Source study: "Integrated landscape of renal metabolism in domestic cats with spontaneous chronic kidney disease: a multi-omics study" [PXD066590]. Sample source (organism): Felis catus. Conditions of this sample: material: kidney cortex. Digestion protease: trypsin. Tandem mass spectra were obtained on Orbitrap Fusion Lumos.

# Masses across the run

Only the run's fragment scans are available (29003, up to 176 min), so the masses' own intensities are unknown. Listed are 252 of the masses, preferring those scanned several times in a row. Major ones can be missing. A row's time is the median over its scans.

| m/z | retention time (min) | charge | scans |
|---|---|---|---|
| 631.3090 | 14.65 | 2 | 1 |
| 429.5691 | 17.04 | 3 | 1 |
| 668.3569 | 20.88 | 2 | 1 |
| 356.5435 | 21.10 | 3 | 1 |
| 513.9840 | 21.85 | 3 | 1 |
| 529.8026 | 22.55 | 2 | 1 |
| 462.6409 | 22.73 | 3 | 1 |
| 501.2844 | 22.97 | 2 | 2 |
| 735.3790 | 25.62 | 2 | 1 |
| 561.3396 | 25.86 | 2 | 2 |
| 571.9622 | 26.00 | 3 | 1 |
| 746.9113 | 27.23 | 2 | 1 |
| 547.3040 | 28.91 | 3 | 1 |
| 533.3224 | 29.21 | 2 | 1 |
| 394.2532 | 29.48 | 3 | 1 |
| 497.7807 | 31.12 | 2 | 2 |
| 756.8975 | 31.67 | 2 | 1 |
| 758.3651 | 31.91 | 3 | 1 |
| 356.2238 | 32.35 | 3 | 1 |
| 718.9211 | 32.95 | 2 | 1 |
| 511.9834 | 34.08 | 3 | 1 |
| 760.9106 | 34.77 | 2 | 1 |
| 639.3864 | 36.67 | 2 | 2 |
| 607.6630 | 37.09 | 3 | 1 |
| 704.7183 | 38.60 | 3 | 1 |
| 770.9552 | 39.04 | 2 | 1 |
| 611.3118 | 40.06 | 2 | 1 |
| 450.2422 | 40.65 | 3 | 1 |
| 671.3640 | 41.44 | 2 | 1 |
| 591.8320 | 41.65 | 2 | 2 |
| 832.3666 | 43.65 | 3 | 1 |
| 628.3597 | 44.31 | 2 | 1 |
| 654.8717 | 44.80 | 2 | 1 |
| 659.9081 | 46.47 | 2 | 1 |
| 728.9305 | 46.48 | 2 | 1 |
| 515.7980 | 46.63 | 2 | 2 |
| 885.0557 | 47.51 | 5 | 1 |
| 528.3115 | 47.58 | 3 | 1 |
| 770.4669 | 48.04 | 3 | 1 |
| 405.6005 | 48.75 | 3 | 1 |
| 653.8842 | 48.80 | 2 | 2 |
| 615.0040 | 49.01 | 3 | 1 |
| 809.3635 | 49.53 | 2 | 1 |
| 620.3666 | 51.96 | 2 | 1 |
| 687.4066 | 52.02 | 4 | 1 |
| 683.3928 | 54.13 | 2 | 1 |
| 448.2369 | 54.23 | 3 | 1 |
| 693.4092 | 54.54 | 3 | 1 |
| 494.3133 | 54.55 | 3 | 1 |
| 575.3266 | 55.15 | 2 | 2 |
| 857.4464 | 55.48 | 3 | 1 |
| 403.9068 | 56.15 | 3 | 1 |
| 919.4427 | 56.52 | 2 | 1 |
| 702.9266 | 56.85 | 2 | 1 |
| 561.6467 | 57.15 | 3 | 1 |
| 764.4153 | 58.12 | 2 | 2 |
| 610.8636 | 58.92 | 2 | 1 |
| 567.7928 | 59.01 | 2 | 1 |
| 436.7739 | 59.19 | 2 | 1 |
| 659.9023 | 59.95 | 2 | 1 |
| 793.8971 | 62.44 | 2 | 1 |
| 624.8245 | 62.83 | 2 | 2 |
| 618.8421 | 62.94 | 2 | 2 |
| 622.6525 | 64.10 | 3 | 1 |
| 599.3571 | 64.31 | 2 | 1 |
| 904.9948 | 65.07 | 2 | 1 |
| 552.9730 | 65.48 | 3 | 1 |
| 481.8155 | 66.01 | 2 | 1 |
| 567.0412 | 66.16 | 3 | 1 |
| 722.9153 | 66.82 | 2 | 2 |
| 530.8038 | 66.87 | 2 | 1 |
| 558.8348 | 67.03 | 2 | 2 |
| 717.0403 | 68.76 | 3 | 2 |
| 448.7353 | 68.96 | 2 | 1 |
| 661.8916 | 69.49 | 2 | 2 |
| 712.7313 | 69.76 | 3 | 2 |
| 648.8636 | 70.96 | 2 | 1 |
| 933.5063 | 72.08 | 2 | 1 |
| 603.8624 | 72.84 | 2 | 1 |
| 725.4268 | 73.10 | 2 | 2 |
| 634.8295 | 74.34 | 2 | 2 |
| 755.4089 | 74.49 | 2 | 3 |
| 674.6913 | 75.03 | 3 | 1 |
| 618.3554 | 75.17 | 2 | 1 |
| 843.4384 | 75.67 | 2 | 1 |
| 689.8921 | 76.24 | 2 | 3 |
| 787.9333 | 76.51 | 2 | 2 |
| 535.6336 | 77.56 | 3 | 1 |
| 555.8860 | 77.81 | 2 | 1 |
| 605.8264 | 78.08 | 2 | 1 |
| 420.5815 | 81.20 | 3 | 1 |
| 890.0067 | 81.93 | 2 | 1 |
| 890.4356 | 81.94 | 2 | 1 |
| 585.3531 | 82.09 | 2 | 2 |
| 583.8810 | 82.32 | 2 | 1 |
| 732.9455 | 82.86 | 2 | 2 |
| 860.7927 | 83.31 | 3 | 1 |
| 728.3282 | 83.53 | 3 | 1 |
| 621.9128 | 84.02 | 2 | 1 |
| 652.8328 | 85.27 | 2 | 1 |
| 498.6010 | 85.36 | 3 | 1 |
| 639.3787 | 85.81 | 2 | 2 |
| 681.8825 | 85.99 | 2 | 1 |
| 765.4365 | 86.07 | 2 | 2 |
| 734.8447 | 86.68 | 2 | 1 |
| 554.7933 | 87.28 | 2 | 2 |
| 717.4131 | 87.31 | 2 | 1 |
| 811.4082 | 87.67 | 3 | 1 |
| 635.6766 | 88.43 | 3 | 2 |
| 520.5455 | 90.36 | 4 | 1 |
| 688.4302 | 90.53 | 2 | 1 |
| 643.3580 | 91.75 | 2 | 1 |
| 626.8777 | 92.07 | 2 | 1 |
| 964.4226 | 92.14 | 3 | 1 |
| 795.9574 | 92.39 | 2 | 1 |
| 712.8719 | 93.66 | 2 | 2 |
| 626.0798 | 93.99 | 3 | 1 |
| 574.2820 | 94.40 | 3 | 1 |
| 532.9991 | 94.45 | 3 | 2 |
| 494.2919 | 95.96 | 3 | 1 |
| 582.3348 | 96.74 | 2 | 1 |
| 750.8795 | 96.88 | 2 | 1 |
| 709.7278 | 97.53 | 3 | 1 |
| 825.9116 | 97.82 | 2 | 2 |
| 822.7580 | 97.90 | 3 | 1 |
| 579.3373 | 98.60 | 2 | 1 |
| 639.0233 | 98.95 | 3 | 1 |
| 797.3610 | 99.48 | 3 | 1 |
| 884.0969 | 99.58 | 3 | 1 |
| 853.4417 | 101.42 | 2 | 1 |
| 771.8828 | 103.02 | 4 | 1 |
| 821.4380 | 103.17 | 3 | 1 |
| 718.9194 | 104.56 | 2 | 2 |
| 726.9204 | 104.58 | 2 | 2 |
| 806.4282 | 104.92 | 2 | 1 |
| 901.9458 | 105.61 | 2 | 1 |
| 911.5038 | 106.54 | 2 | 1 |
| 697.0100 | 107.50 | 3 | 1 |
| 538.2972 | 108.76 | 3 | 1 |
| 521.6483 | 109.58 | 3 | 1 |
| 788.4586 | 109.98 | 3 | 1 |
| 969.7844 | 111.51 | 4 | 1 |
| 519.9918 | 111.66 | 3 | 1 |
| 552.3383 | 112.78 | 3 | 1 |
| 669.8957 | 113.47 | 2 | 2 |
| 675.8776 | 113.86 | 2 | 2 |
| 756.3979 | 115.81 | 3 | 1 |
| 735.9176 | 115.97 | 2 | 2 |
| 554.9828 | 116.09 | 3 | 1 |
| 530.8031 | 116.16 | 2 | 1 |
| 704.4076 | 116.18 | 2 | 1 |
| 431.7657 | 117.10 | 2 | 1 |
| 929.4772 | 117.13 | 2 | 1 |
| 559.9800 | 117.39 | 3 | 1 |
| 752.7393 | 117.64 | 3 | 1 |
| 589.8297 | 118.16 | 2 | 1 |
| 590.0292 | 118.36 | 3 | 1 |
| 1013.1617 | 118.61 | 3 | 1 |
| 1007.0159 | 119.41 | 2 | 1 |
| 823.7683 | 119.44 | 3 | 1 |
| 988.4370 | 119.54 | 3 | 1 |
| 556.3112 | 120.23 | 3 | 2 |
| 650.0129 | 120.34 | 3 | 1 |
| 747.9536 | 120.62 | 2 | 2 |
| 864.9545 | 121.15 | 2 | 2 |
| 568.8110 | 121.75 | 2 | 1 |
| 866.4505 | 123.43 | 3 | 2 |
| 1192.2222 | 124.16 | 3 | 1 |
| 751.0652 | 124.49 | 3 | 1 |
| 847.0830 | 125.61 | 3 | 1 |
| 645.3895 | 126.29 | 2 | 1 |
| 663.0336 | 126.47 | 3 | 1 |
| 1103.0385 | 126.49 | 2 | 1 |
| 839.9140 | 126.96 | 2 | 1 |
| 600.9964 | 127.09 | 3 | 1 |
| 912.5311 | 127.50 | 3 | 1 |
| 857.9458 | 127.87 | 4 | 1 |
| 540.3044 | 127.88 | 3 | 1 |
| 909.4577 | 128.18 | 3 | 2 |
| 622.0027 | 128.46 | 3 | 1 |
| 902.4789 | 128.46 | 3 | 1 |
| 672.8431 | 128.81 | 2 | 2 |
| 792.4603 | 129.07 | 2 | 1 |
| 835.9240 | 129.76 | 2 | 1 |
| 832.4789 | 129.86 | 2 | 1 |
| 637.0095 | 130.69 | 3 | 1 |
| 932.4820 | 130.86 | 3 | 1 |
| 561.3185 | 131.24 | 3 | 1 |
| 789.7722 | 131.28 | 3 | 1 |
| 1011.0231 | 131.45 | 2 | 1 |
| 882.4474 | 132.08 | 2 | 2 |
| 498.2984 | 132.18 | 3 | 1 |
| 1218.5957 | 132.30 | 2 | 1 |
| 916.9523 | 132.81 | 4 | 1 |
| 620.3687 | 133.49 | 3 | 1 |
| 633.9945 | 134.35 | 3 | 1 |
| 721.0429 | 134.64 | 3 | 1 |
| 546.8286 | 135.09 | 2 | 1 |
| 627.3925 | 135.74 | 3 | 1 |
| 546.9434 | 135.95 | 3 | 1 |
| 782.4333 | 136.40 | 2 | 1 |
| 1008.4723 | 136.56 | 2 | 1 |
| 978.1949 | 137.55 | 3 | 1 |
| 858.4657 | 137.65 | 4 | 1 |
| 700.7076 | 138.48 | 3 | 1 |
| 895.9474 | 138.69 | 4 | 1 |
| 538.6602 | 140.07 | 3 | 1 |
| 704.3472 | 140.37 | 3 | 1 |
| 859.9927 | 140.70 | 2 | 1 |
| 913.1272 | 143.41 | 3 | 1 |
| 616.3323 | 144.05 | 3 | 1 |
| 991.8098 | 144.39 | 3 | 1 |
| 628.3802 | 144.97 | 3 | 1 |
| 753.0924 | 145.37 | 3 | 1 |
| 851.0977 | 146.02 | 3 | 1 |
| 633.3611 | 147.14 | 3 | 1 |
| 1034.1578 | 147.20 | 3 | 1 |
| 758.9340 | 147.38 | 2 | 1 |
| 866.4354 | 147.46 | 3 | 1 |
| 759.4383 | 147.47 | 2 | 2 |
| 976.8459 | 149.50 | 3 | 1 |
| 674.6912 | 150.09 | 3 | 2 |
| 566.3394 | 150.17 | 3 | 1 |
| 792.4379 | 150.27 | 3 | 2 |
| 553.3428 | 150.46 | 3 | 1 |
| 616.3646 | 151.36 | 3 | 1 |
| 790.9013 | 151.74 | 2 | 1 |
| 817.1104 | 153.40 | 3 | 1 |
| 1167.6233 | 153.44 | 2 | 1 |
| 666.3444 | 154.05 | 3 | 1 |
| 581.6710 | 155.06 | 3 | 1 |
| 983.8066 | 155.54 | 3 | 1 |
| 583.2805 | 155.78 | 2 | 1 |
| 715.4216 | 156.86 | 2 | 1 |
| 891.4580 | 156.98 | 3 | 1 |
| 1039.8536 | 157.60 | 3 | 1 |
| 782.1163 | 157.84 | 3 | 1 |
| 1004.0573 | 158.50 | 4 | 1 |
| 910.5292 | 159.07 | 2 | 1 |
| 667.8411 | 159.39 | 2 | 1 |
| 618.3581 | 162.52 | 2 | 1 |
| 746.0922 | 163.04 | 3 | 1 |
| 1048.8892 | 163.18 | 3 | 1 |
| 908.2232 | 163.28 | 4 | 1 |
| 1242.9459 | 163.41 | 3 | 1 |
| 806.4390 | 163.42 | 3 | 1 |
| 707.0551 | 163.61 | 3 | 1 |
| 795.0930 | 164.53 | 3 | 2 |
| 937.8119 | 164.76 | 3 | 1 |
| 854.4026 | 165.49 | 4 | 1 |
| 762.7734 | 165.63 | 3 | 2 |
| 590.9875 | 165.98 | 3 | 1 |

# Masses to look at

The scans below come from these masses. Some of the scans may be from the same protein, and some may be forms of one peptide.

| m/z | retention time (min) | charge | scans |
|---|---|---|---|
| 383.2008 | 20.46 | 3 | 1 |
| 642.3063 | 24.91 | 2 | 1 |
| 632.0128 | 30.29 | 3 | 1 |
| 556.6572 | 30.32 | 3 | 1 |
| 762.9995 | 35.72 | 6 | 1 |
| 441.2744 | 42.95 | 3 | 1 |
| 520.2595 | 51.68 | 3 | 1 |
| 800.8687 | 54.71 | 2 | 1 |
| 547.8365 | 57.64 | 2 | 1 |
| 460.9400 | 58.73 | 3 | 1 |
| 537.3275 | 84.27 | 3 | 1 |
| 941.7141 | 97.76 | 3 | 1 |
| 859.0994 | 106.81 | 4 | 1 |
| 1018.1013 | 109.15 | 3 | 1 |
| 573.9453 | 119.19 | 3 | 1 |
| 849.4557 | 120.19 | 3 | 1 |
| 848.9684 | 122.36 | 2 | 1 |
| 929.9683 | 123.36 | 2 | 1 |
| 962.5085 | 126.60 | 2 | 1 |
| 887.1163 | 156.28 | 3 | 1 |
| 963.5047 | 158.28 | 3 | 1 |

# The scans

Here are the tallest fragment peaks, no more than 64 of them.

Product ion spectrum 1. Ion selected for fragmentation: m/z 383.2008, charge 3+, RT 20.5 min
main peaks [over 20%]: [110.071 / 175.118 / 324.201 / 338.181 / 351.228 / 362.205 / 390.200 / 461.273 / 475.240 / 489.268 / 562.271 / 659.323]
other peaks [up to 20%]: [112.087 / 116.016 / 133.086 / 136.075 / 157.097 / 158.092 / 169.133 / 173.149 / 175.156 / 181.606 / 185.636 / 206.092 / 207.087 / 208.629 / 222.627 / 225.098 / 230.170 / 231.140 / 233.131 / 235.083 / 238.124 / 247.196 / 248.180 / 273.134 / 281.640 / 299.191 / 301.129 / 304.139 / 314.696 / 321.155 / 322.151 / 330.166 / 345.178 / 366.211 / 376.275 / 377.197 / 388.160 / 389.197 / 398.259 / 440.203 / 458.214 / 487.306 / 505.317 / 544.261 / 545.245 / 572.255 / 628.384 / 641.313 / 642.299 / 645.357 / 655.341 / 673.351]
Interpretation: (+229.16)-C(+57.02)VPSHYR
Match probability: 99%
Matched peaks: 110.071 imm. H, 112.087 imm. R-NH3, 136.075 imm. Y, 158.092 y1-NH3, 175.118 y1, 207.087 int. SH-H2O, 225.098 int. SH, 230.170 intact tag, 238.124 y3++, 273.134 int. HY-CO, 281.640 y4++, 301.129 int. HY, 304.139 int. PSH-H2O, 321.155 y2-NH3, 322.151 int. PSH, 330.166 y5++, 338.181 y2, 362.205 a1, 377.197 precursor-H2O+++, 388.160 int. SHY, 390.200 b1, 458.214 y3-NH3, 461.273 a2, 475.240 y3, 489.268 b2, 544.261 y4-H2O, 545.245 y4-NH3, 562.271 y4, 641.313 y5-H2O, 642.299 y5-NH3, 645.357 a4, 655.341 b4-H2O, 659.323 y5, 673.351 b4

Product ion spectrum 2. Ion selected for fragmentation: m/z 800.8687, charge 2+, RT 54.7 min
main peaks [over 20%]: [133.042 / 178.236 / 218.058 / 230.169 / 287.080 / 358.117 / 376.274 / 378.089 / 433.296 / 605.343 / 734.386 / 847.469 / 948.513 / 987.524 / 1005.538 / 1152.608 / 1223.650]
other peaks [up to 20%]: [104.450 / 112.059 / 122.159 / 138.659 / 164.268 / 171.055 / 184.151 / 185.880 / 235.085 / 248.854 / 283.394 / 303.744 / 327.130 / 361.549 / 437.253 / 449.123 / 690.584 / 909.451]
Interpretation: C(+57.02)GC(+57.02)AFGTLEGDGK(+229.16)
Match probability: 99%
Matched peaks: 133.042 a1, 218.058 b2, 230.169 intact tag, 376.274 y1, 378.089 b3, 433.296 y2, 449.123 b4, 605.343 y4, 734.386 y5, 847.469 y6, 948.513 y7, 987.524 y8-H2O, 1005.538 y8, 1152.608 y9, 1223.650 y10

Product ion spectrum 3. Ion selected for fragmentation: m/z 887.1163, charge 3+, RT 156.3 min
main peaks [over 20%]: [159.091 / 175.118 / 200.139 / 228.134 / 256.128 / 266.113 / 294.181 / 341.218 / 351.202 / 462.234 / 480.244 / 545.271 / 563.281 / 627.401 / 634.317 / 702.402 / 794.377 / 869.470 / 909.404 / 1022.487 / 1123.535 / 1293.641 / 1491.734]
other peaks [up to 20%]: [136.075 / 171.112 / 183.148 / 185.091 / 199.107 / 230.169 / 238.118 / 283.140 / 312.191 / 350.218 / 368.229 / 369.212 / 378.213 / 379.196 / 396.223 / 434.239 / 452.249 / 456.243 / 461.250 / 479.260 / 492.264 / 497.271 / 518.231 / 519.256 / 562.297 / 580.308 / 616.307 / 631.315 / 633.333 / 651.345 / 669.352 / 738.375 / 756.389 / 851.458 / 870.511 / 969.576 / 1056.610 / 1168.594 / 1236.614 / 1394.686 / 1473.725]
Interpretation: NILVQEDLGWPTGLTIDYLNNDR
Match probability: 99%
Matched peaks: 136.075 imm. Y, 159.091 imm. W, 175.118 y1, 200.139 a2, 228.134 b2, 238.118 int. PTG-H2O, 256.128 int. PTG, 341.218 b3, 369.212 int. PTGL, 518.231 y4, 631.315 y5, 794.377 y6, 909.404 y7, 1022.487 y8, 1123.535 y9, 1168.594 b10, 1236.614 y10, 1293.641 y11, 1394.686 y12, 1473.725 y13-H2O, 1491.734 y13

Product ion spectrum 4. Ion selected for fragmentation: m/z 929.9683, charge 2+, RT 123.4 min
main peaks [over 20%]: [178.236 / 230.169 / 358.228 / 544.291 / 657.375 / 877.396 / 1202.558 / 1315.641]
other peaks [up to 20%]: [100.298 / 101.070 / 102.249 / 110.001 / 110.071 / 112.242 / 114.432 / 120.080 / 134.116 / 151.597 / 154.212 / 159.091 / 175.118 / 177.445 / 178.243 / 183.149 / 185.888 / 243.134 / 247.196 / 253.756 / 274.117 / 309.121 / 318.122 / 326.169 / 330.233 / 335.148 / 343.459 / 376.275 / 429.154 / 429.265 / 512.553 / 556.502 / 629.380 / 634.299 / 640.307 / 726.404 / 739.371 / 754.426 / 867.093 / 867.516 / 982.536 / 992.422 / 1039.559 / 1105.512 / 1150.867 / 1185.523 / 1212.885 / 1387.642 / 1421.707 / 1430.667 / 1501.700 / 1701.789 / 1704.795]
Interpretation: (+229.16)-QADIPIN(+0.98)GWAVEC(+57.02)R
Match probability: 99%
Matched peaks: 101.070 imm. Q, 159.091 imm. W, 175.118 y1, 230.169 intact tag, 318.122 y2-NH3, 326.169 int. DIP, 330.233 a1, 335.148 y2, 358.228 b1, 429.265 b2, 544.291 b3, 629.380 a4, 634.299 y5, 640.307 int. PIN(+0.98)GWA, 657.375 b4, 754.426 b5, 867.516 b6, 877.396 y7, 982.536 b7, 992.422 y8, 1039.559 b8, 1105.512 y9, 1185.523 y10-NH3, 1202.558 y10, 1315.641 y11, 1430.667 y12, 1501.700 y13

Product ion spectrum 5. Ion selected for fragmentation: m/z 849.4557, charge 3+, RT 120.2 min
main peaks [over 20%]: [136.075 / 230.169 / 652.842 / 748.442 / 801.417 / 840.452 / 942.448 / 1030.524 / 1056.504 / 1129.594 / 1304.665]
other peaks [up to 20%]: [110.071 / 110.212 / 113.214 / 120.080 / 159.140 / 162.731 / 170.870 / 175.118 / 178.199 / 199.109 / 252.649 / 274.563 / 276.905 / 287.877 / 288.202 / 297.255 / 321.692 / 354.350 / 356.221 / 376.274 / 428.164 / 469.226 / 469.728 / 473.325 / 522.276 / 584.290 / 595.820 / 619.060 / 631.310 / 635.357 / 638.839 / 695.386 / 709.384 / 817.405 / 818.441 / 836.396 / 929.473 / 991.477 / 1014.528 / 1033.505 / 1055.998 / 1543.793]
Interpretation: (+229.16)-IRPDGSSFTNIVTQGIGENGVR
Match probability: 90%
Matched peaks: 120.080 imm. F, 175.118 y1, 230.169 intact tag, 356.221 b4++, 595.820 b9++, 631.310 y6, 652.842 b10++, 709.384 b11++, 801.417 y8, 929.473 y9, 1030.524 y10, 1129.594 y11, 1304.665 b10

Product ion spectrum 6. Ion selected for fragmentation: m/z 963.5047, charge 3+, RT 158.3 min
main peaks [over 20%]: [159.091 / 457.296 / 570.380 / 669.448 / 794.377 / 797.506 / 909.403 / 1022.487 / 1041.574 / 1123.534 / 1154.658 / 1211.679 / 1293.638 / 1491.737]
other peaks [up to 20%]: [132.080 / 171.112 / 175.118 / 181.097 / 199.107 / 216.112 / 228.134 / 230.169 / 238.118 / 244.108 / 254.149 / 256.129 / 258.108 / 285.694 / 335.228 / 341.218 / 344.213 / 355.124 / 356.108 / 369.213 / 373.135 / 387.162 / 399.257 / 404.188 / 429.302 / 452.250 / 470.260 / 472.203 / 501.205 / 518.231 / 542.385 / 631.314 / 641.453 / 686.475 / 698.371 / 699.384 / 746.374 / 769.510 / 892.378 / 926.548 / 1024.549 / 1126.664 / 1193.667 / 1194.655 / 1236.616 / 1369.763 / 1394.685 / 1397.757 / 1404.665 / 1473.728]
Relative to scan 3, the neutral mass is about 229.17 Da heavier. Recurring here: that scan's y6, y7, y8, y9, y10, y11, y12 and y13. Shifted by that mass: scan 3's b2 to 457.296, b3 to 570.380, b10 to 1397.757.
Interpretation: (+229.16)-NILVQEDLGWPTGLTIDYLNNDR
Match probability: 99%
Matched peaks: 159.091 imm. W, 171.112 int. LG, 175.118 y1, 181.097 int. PT-H2O, 199.107 int. PT, 216.112 int. GW-CO, 228.134 int. VQ, 230.169 intact tag, 238.118 int. PTG-H2O, 244.108 int. GW, 256.129 int. PTG, 258.108 int. QE, 341.218 int. LVQ, 344.213 b1, 355.124 int. QED-H2O, 369.213 int. PTGL, 373.135 int. QED, 387.162 y3-NH3, 404.188 y3, 429.302 a2, 457.296 b2, 470.260 int. LVQE, 472.203 int. VQED, 501.205 y4-NH3, 518.231 y4, 542.385 a3, 570.380 b3, 631.314 y5, 641.453 a4, 669.448 b4, 746.374 y13++, 769.510 a5, 794.377 y6, 797.506 b5, 892.378 y7-NH3, 909.403 y7, 926.548 b6, 1022.487 y8, 1024.549 b7-NH3, 1041.574 b7, 1123.534 y9, 1126.664 a8, 1154.658 b8, 1193.667 b9-H2O, 1194.655 b9-NH3, 1211.679 b9, 1236.616 y10, 1293.638 y11, 1369.763 a10, 1394.685 y12, 1397.757 b10, 1473.728 y13-H2O, 1491.737 y13

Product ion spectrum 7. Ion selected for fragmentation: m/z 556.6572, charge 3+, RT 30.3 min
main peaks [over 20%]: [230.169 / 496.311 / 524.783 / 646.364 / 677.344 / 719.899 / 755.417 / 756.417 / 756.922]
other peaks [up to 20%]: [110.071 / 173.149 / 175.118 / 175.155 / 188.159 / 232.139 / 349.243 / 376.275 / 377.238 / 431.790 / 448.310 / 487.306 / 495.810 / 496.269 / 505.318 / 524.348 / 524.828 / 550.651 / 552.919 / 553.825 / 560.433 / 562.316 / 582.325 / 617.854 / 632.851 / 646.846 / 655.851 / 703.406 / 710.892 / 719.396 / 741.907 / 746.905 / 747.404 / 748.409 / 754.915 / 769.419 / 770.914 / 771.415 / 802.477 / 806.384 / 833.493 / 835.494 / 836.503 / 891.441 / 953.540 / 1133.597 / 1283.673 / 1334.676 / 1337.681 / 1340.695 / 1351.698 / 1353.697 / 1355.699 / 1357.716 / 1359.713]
Interpretation: (+229.16)-FGQDEK(+229.16)EK(+229.16)
Match probability: 99%
Matched peaks: 230.169 intact tag, 349.243 a1, 376.275 y1, 377.238 b1, 431.790 y3++, 487.306 y2-H2O, 496.311 y4++, 505.318 y2, 550.651 precursor-H2O+++, 553.825 y5++, 562.316 b3, 582.325 b6++, 617.854 y6++, 646.364 y7++, 646.846 b7++, 677.344 b4, 806.384 b5

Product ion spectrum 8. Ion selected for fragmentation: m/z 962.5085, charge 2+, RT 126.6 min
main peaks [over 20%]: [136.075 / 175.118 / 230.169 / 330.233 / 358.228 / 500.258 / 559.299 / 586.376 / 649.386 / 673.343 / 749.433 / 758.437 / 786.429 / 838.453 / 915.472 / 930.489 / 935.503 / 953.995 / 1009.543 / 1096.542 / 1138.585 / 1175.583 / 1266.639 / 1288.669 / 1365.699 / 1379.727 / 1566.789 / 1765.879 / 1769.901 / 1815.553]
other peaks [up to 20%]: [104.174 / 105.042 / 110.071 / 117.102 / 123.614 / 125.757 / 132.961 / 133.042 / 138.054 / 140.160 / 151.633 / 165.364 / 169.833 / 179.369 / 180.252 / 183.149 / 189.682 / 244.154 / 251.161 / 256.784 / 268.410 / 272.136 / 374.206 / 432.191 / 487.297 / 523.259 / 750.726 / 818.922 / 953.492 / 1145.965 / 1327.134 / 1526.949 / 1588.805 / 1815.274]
Interpretation: (+229.16)-QNSNIEPYLIFSNR
Match probability: 99%
Matched peaks: 136.075 imm. Y, 175.118 y1, 230.169 intact tag, 272.136 y2-NH3, 330.233 a1, 358.228 b1, 374.206 int. PYL, 523.259 y4, 559.299 b3, 673.343 b4, 749.433 y6, 758.437 a5, 786.429 b5, 915.472 b6, 953.492 precursor-H2O++, 953.995 precursor-NH3++, 1009.543 y8, 1138.585 y9, 1175.583 b8, 1288.669 b9, 1365.699 y11, 1566.789 y13

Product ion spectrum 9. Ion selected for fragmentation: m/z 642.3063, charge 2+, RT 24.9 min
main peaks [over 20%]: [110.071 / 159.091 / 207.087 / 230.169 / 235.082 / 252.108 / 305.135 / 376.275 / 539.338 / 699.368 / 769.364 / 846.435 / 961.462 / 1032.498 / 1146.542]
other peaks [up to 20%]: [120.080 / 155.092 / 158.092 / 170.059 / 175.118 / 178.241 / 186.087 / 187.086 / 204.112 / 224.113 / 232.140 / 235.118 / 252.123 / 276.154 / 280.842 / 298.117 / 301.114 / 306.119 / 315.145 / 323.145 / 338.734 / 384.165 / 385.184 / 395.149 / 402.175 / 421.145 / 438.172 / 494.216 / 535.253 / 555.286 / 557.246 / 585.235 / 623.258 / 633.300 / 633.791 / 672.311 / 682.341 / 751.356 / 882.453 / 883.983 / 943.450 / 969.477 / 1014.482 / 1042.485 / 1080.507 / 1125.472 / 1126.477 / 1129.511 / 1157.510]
Interpretation: HNADFC(+57.02)YK(+229.16)
Match probability: 99%
Matched peaks: 110.071 imm. H, 120.080 imm. F, 158.092 int. NA-CO, 186.087 int. NA, 224.113 a2, 230.169 intact tag, 235.082 b2-NH3, 252.108 b2, 301.114 int. NAD, 305.135 b3-H2O, 306.119 b3-NH3, 323.145 b3, 376.275 y1, 421.145 b4-NH3, 438.172 b4, 539.338 y2, 557.246 a5, 585.235 b5, 633.300 precursor-H2O++, 633.791 precursor-NH3++, 682.341 y3-NH3, 699.368 y3, 846.435 y4, 943.450 y5-H2O, 961.462 y5, 1014.482 y6-H2O, 1032.498 y6, 1129.511 y7-NH3, 1146.542 y7

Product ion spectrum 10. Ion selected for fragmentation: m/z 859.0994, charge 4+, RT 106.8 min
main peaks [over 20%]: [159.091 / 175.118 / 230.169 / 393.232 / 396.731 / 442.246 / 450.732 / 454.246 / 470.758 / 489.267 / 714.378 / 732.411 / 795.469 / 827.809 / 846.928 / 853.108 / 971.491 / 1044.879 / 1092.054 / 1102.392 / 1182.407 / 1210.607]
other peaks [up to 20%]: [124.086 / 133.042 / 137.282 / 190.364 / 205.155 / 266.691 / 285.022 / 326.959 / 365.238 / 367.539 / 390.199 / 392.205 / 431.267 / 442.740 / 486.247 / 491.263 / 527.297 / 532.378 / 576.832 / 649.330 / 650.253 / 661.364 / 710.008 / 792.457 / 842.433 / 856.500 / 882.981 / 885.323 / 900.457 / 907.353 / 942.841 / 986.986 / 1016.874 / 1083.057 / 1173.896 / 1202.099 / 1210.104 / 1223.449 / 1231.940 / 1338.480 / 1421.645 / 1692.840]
Interpretation: (+229.16)-C(+57.02)VPQWAVC(+57.02)N(+0.98)GFDDC(+57.02)RDNSDEQGC(+57.02)EER
Match probability: 99%
Matched peaks: 133.042 imm. C(cam), 159.091 imm. W, 175.118 y1, 230.169 intact tag, 390.199 b1, 489.267 b2, 650.253 y5, 714.378 b4, 827.809 y13++, 885.323 y14++, 900.457 b5, 907.353 y7, 942.841 y15++, 971.491 b6, 1044.879 y17++, 1102.392 y18++, 1173.896 y19-NH3++, 1182.407 y19++, 1223.449 y10, 1231.940 y20++, 1338.480 y11

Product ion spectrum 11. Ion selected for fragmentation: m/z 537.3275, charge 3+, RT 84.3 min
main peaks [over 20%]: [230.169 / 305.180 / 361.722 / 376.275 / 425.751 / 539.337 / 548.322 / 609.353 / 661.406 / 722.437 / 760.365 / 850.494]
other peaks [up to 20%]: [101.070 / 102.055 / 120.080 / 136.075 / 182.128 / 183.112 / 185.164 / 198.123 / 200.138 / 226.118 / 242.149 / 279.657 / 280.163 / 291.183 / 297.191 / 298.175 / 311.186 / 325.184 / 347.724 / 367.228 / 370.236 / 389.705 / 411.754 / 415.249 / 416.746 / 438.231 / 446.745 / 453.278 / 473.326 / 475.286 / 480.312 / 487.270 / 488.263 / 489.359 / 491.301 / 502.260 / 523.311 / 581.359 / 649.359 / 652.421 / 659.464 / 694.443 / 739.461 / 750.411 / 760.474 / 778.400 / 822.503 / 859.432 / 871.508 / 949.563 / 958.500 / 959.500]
Interpretation: (+229.16)-HIEIQVLGDK(+229.16)
Match probability: 99%
Matched peaks: 101.070 imm. Q, 102.055 imm. E, 230.169 intact tag, 242.149 int. IQ, 305.180 b3++, 361.722 b4++, 367.228 b1, 376.275 y1, 415.249 y9+++, 416.746 b5-H2O++, 425.751 b5++, 475.286 b6++, 480.312 b2, 491.301 y2, 523.311 b7-NH3++, 548.322 y3, 581.359 a3, 609.353 b3, 661.406 y4, 694.443 a4, 722.437 b4, 760.474 y5, 822.503 a5, 850.494 b5, 871.508 y6-NH3, 949.563 b6

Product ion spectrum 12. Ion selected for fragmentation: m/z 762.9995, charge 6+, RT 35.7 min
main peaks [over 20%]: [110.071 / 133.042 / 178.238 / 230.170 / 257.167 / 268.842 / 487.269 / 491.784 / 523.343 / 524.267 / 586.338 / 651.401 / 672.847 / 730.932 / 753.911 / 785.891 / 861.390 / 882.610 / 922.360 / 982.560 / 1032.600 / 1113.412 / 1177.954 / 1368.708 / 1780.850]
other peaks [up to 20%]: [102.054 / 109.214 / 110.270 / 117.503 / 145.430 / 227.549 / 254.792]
Interpretation: (+229.16)-QEVC(+57.02)DGENDC(+57.02)RDGSDEEEHLC(+57.02)HTPETTC(+57.02)PPHQFK(+229.16) with an M+1 precursor
Match probability: 50%
Competing matches: (+229.16)-QEVC(+57.02)DGEN(+0.98)DC(+57.02)RDGSDEEEHLC(+57.02)HTPETTC(+57.02)PPHQFK(+229.16), 5%
Matched peaks (best match): 102.054 imm. E, 110.071 imm. H, 133.042 imm. C(cam), 230.170 intact tag, 487.269 b2, 491.784 y6++, 523.343 y2, 524.267 y11+++, 586.338 b3, 651.401 y3, 672.847 y9++, 785.891 y11++, 861.390 b5, 982.560 y6

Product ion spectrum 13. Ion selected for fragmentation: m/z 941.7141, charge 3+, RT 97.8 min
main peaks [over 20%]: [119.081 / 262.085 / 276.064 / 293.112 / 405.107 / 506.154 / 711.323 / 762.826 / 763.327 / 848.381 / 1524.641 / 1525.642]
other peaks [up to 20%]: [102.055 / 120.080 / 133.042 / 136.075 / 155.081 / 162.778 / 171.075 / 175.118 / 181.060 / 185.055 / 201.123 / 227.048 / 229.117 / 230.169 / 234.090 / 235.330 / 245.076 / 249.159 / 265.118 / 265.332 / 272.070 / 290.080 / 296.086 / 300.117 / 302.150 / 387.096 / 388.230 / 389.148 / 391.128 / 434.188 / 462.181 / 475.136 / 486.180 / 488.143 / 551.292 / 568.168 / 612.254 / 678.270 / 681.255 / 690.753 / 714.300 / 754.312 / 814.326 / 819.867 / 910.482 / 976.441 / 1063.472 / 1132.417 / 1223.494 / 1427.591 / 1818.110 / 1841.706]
Interpretation: TC(+57.02)EDIYEC(+57.02)DIPGFC(+57.02)SQHC(+57.02)YNVR
Match probability: 99%
Matched peaks: 102.055 imm. E, 120.080 imm. F, 133.042 imm. C(cam), 136.075 imm. Y, 155.081 int. PG, 175.118 y1, 201.123 int. DI-CO, 229.117 int. DI, 234.090 a2, 245.076 int. ED, 262.085 b2, 265.118 int. YE-CO, 272.070 int. C(+57.02)E-H2O, 276.064 int. C(+57.02)D, 290.080 int. C(+57.02)E, 293.112 int. YE, 302.150 int. PGF, 387.096 int. C(+57.02)ED-H2O, 388.230 y3, 389.148 int. C(+57.02)DI, 391.128 b3, 405.107 int. C(+57.02)ED, 462.181 int. PGFC(+57.02), 488.143 b4-H2O, 506.154 b4, 551.292 y4, 568.168 int. YEC(+57.02)D, 612.254 y9++, 711.323 y5, 714.300 y11++, 754.312 y12-NH3++, 762.826 y12++, 763.327 y12++ iso1, 848.381 y6, 976.441 y7, 1063.472 y8, 1223.494 y9, 1427.591 y11, 1524.641 y12, 1525.642 y12 iso1

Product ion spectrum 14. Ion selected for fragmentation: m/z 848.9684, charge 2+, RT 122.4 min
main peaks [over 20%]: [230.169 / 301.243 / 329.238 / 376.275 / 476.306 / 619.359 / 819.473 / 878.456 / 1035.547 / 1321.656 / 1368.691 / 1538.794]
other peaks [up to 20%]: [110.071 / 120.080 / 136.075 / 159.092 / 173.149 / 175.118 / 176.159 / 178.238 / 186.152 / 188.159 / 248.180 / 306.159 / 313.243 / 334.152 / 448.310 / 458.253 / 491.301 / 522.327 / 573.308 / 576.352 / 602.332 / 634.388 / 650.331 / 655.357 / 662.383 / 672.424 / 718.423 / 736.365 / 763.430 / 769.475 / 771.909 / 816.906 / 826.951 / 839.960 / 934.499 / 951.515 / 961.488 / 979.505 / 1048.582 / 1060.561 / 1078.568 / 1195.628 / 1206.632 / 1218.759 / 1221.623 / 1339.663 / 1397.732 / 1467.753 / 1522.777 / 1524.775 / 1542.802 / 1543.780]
Interpretation: (+229.16)-VFWTDTVQDK(+229.16)
Match probability: 99%
Matched peaks: 120.080 imm. F, 159.092 imm. W, 230.169 intact tag, 301.243 a1, 306.159 int. FW-CO, 329.238 b1, 334.152 int. FW, 376.275 y1, 448.310 a2, 476.306 b2, 491.301 y2, 602.332 y3-NH3, 619.359 y3, 634.388 a3, 662.383 b3, 718.423 y4, 763.430 b4, 819.473 y5, 839.960 precursor-H2O++, 878.456 b5, 934.499 y6, 951.515 a6, 961.488 b6-H2O, 979.505 b6, 1035.547 y7, 1060.561 b7-H2O, 1078.568 b7, 1206.632 b8, 1221.623 y8, 1321.656 b9, 1368.691 y9

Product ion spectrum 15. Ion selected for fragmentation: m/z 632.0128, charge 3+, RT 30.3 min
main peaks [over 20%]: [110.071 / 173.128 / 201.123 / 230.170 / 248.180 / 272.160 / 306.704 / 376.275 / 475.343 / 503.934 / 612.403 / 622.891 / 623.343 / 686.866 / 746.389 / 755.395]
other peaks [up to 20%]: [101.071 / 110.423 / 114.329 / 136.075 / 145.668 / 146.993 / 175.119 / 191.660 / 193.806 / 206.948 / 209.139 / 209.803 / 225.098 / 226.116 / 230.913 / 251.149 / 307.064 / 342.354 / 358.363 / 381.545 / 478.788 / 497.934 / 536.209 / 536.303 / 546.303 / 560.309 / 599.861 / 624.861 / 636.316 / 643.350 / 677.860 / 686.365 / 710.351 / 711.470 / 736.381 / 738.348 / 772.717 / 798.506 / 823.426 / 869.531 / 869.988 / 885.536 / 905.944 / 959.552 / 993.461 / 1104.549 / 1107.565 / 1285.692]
Interpretation: TVAIHSDVDASSVHVK(+229.16)
Match probability: 99%
Matched peaks: 110.071 imm. H, 173.128 a2, 201.123 b2, 225.098 int. HS, 230.170 intact tag, 251.149 int. IH, 272.160 b3, 306.704 y3++, 376.275 y1, 475.343 y2, 478.788 y7++, 536.303 y8++, 612.403 y3, 643.350 y10++, 677.860 y11-H2O++, 686.866 y11++, 710.351 b14++, 711.470 y4, 746.389 y12-H2O++, 755.395 y12++, 798.506 y5, 823.426 b8, 885.536 y6, 1285.692 y10

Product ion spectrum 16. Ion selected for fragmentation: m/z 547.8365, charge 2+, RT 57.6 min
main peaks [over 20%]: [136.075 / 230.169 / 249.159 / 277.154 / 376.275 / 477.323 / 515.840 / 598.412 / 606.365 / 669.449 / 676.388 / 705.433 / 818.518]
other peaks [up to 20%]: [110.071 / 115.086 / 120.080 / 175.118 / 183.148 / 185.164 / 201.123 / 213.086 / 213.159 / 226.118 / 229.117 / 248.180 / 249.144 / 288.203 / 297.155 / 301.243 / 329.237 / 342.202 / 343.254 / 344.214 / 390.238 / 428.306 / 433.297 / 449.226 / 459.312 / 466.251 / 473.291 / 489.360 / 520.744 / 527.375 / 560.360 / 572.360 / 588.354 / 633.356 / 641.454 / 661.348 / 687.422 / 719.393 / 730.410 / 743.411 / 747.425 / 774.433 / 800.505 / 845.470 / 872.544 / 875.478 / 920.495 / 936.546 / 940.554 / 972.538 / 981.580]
Interpretation: LYLVETK(+229.16)
Match probability: 99%
Matched peaks: 136.075 imm. Y, 185.164 int. LV-CO, 201.123 int. VE-CO, 213.159 int. LV, 229.117 int. VE, 230.169 intact tag, 249.159 a2, 277.154 b2, 342.202 int. LVE, 344.214 y4-H2O++, 376.275 y1, 390.238 b3, 459.312 y2-H2O, 477.323 y2, 588.354 y3-H2O, 606.365 y3, 687.422 y4-H2O, 705.433 y4, 719.393 b6, 800.505 y5-H2O, 818.518 y5, 981.580 y6

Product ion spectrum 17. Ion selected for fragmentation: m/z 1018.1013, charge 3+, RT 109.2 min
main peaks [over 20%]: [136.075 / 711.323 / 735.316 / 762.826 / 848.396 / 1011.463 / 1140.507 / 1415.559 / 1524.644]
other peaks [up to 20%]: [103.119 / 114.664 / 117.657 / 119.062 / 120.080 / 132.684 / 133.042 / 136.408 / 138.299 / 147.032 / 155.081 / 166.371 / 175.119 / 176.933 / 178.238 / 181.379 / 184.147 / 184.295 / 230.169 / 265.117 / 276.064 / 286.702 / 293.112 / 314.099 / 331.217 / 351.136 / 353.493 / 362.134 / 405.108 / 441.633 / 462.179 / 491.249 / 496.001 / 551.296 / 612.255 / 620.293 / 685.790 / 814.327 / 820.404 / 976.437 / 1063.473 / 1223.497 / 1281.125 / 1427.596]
Compared with scan 13, the neutral mass is about 229.16 Da heavier. Shared peaks include that scan's y5, y7, y8, y9, y9++, y11, y12 and y12++. Moved by the same mass: that scan's b2 to 491.249, b3 to 620.293, b4 to 735.316.
Interpretation: (+229.16)-TC(+57.02)EDIYEC(+57.02)DIPGFC(+57.02)SQHC(+57.02)YNVR
Match probability: 99%
Matched peaks: 120.080 imm. F, 133.042 imm. C(cam), 136.075 imm. Y, 155.081 int. PG, 175.119 y1, 230.169 intact tag, 265.117 int. YE-CO, 276.064 int. C(+57.02)D, 293.112 int. YE, 331.217 b1, 405.108 int. C(+57.02)ED, 462.179 int. PGFC(+57.02), 491.249 b2, 551.296 y4, 612.255 y9++, 620.293 b3, 685.790 y10++, 711.323 y5, 735.316 b4, 762.826 y12++, 820.404 a5, 848.396 b5, 976.437 y7, 1011.463 b6, 1063.473 y8, 1140.507 b7, 1223.497 y9, 1415.559 b9, 1427.596 y11, 1524.644 y12

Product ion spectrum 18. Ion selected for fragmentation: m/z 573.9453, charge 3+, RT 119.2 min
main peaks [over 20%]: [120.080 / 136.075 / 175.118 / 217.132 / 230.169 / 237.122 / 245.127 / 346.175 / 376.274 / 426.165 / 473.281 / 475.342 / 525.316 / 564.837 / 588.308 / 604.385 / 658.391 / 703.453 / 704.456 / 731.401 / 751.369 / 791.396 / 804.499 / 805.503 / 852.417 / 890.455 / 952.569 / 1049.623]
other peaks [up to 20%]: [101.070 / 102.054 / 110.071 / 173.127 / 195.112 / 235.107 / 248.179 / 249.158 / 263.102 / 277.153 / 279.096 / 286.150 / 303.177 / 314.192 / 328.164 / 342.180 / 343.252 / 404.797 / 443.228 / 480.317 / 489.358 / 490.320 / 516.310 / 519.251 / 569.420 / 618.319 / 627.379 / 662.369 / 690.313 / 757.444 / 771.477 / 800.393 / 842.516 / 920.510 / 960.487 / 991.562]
Interpretation: FDYIETVTYDGIQR
Match probability: 99%
Matched peaks: 101.070 imm. Q, 102.054 imm. E, 120.080 imm. F, 136.075 imm. Y, 175.118 y1, 235.107 a2, 263.102 b2, 286.150 y2-NH3, 303.177 y2, 426.165 b3, 473.281 y4, 588.308 y5, 751.369 y6, 852.417 y7

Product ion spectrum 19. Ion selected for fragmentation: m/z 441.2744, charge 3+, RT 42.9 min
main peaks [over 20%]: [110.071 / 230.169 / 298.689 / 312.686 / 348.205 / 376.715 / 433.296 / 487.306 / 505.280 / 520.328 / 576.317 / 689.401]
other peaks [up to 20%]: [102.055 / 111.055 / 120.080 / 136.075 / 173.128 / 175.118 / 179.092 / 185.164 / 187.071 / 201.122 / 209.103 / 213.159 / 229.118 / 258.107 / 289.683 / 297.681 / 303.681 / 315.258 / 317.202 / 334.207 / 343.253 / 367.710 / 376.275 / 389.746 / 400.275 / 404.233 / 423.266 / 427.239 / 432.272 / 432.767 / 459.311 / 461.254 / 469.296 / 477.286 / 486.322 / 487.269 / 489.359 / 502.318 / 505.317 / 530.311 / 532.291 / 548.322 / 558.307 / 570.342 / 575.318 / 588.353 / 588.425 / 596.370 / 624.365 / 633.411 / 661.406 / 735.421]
Interpretation: (+229.16)-SSTAIISGK(+229.16)
Match probability: 99%
Matched peaks: 230.169 intact tag, 317.202 b1, 376.275 y1, 404.233 b2, 433.296 y2, 477.286 a3, 487.269 b3-H2O, 502.318 y3-H2O, 505.280 b3, 520.328 y3, 548.322 a4, 558.307 b4-H2O, 576.317 b4, 633.411 y4, 661.406 precursor++, 689.401 b5

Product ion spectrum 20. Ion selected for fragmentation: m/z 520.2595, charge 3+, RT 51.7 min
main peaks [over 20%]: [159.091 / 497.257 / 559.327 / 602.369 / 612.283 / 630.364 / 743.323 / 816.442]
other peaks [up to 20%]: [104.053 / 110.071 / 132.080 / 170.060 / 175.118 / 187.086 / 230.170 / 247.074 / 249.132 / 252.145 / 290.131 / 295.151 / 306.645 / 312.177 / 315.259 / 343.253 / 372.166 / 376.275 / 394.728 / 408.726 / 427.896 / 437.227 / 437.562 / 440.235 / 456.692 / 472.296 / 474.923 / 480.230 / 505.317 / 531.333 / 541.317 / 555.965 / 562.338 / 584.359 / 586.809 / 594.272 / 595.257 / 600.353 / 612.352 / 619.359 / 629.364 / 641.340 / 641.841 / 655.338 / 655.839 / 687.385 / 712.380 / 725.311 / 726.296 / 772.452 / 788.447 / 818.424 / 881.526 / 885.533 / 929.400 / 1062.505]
Interpretation: (+229.16)-IESAWMDGQHR
Match probability: 99%
Matched peaks: 104.053 imm. M, 110.071 imm. H, 159.091 imm. W, 175.118 y1, 230.170 intact tag, 247.074 int. MD, 249.132 y4++, 295.151 y2-NH3, 306.645 y5++, 312.177 y2, 315.259 a1, 343.253 b1, 372.166 y6++, 440.235 y3, 456.692 y7-NH3++, 472.296 b2, 480.230 y4-NH3, 497.257 y4, 531.333 a3, 541.317 b3-H2O, 559.327 b3, 594.272 y5-H2O, 595.257 y5-NH3, 602.369 a4, 612.283 y5, 612.352 b4-H2O, 630.364 b4, 725.311 y6-H2O, 726.296 y6-NH3, 743.323 y6, 788.447 a5, 816.442 b5, 929.400 y7, 1062.505 b7

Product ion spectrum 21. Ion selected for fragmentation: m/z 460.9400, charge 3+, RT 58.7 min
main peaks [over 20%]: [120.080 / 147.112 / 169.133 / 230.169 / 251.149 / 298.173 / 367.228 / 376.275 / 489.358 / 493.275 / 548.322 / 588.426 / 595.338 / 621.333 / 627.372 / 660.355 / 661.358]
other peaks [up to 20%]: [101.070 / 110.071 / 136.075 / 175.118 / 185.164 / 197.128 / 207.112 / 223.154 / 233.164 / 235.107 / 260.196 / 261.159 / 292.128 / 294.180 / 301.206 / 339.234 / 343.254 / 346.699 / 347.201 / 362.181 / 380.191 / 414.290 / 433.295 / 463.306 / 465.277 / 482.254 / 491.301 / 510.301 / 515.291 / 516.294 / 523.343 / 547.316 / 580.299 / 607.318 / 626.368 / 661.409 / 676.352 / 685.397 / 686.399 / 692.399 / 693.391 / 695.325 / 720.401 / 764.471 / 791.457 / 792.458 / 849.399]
Compared with scan 11, this peptide measures about 229.16 Da lighter. Shared peaks include scan 11's y1, y2, y3 and y4. Moved by the same mass: scan 11's b2 to 251.149, b3 to 380.191, b4 to 493.275, b5 to 621.333, b6 to 720.401.
Interpretation: HIEIQVLGDK(+229.16)
Match probability: 99%
Matched peaks: 101.070 imm. Q, 110.071 imm. H, 223.154 a2, 230.169 intact tag, 251.149 b2, 362.181 b3-H2O, 376.275 y1, 380.191 b3, 465.277 a4, 491.301 y2, 493.275 b4, 548.322 y3, 621.333 b5, 661.409 y4, 720.401 b6

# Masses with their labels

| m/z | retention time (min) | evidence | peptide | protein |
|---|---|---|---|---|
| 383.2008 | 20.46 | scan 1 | (+229.16)-C(+57.02)VPSHYR | LRP2 |
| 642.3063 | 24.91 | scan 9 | HNADFC(+57.02)YK(+229.16) | SORD |
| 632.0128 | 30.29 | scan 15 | TVAIHSDVDASSVHVK(+229.16) | PCCA |
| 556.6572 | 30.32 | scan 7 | (+229.16)-FGQDEK(+229.16)EK(+229.16) | LRP2 |
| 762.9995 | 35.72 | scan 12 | (+229.16)-QEVC(+57.02)DGENDC(+57.02)RDGSDEEEHLC(+57.02)HTPETTC(+57.02)PPHQFK(+229.16) with an M+1 precursor (uncertain) | LRP2, if the peptide is right |
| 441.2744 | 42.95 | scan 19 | (+229.16)-SSTAIISGK(+229.16) | LRP2 |
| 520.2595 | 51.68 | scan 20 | (+229.16)-IESAWMDGQHR | LRP2 |
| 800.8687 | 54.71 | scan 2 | C(+57.02)GC(+57.02)AFGTLEGDGK(+229.16) | LRP2 |
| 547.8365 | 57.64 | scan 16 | LYLVETK(+229.16) | LRP2 |
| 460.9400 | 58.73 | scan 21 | HIEIQVLGDK(+229.16) | PCCA |
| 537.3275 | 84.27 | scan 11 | (+229.16)-HIEIQVLGDK(+229.16) | PCCA |
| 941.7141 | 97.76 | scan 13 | TC(+57.02)EDIYEC(+57.02)DIPGFC(+57.02)SQHC(+57.02)YNVR | LRP2 |
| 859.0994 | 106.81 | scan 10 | (+229.16)-C(+57.02)VPQWAVC(+57.02)N(+0.98)GFDDC(+57.02)RDNSDEQGC(+57.02)EER | LRP2 |
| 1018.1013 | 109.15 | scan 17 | (+229.16)-TC(+57.02)EDIYEC(+57.02)DIPGFC(+57.02)SQHC(+57.02)YNVR | LRP2 |
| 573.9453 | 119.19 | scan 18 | FDYIETVTYDGIQR | LRP2 |
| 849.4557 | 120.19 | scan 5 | (+229.16)-IRPDGSSFTNIVTQGIGENGVR | LRP2 |
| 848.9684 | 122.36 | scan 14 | (+229.16)-VFWTDTVQDK(+229.16) | LRP2 |
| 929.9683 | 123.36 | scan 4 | (+229.16)-QADIPIN(+0.98)GWAVEC(+57.02)R | PCCA |
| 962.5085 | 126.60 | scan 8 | (+229.16)-QNSNIEPYLIFSNR | LRP2 |
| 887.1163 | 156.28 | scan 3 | NILVQEDLGWPTGLTIDYLNNDR | LRP2 |
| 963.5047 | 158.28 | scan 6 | (+229.16)-NILVQEDLGWPTGLTIDYLNNDR | LRP2 |

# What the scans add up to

- Scans 1, 2, 3, 5, 6, 7, 8, 10, 13, 14, 16, 17, 18, 19 and 20: 13 peptides of EGF-like domain-containing protein (LRP2, A0ABI8A380). These scans cover residues 438-447, 479-485, 576-589, 1036-1042, 1390-1411, 2128-2149, 2369-2381, 2458-2466, 3193-3206, 3690-3715, 4208-4241 and 4298-4305 of its 4651 residues. Scan 12 may belong here too.
- Scans 4, 11, 15 and 21: 3 peptides of Propionyl-CoA carboxylase alpha chain, mitochondrial (PCCA, A0ABI7WMA6). These scans cover residues 93-108, 273-282 and 390-403 of its 734 residues.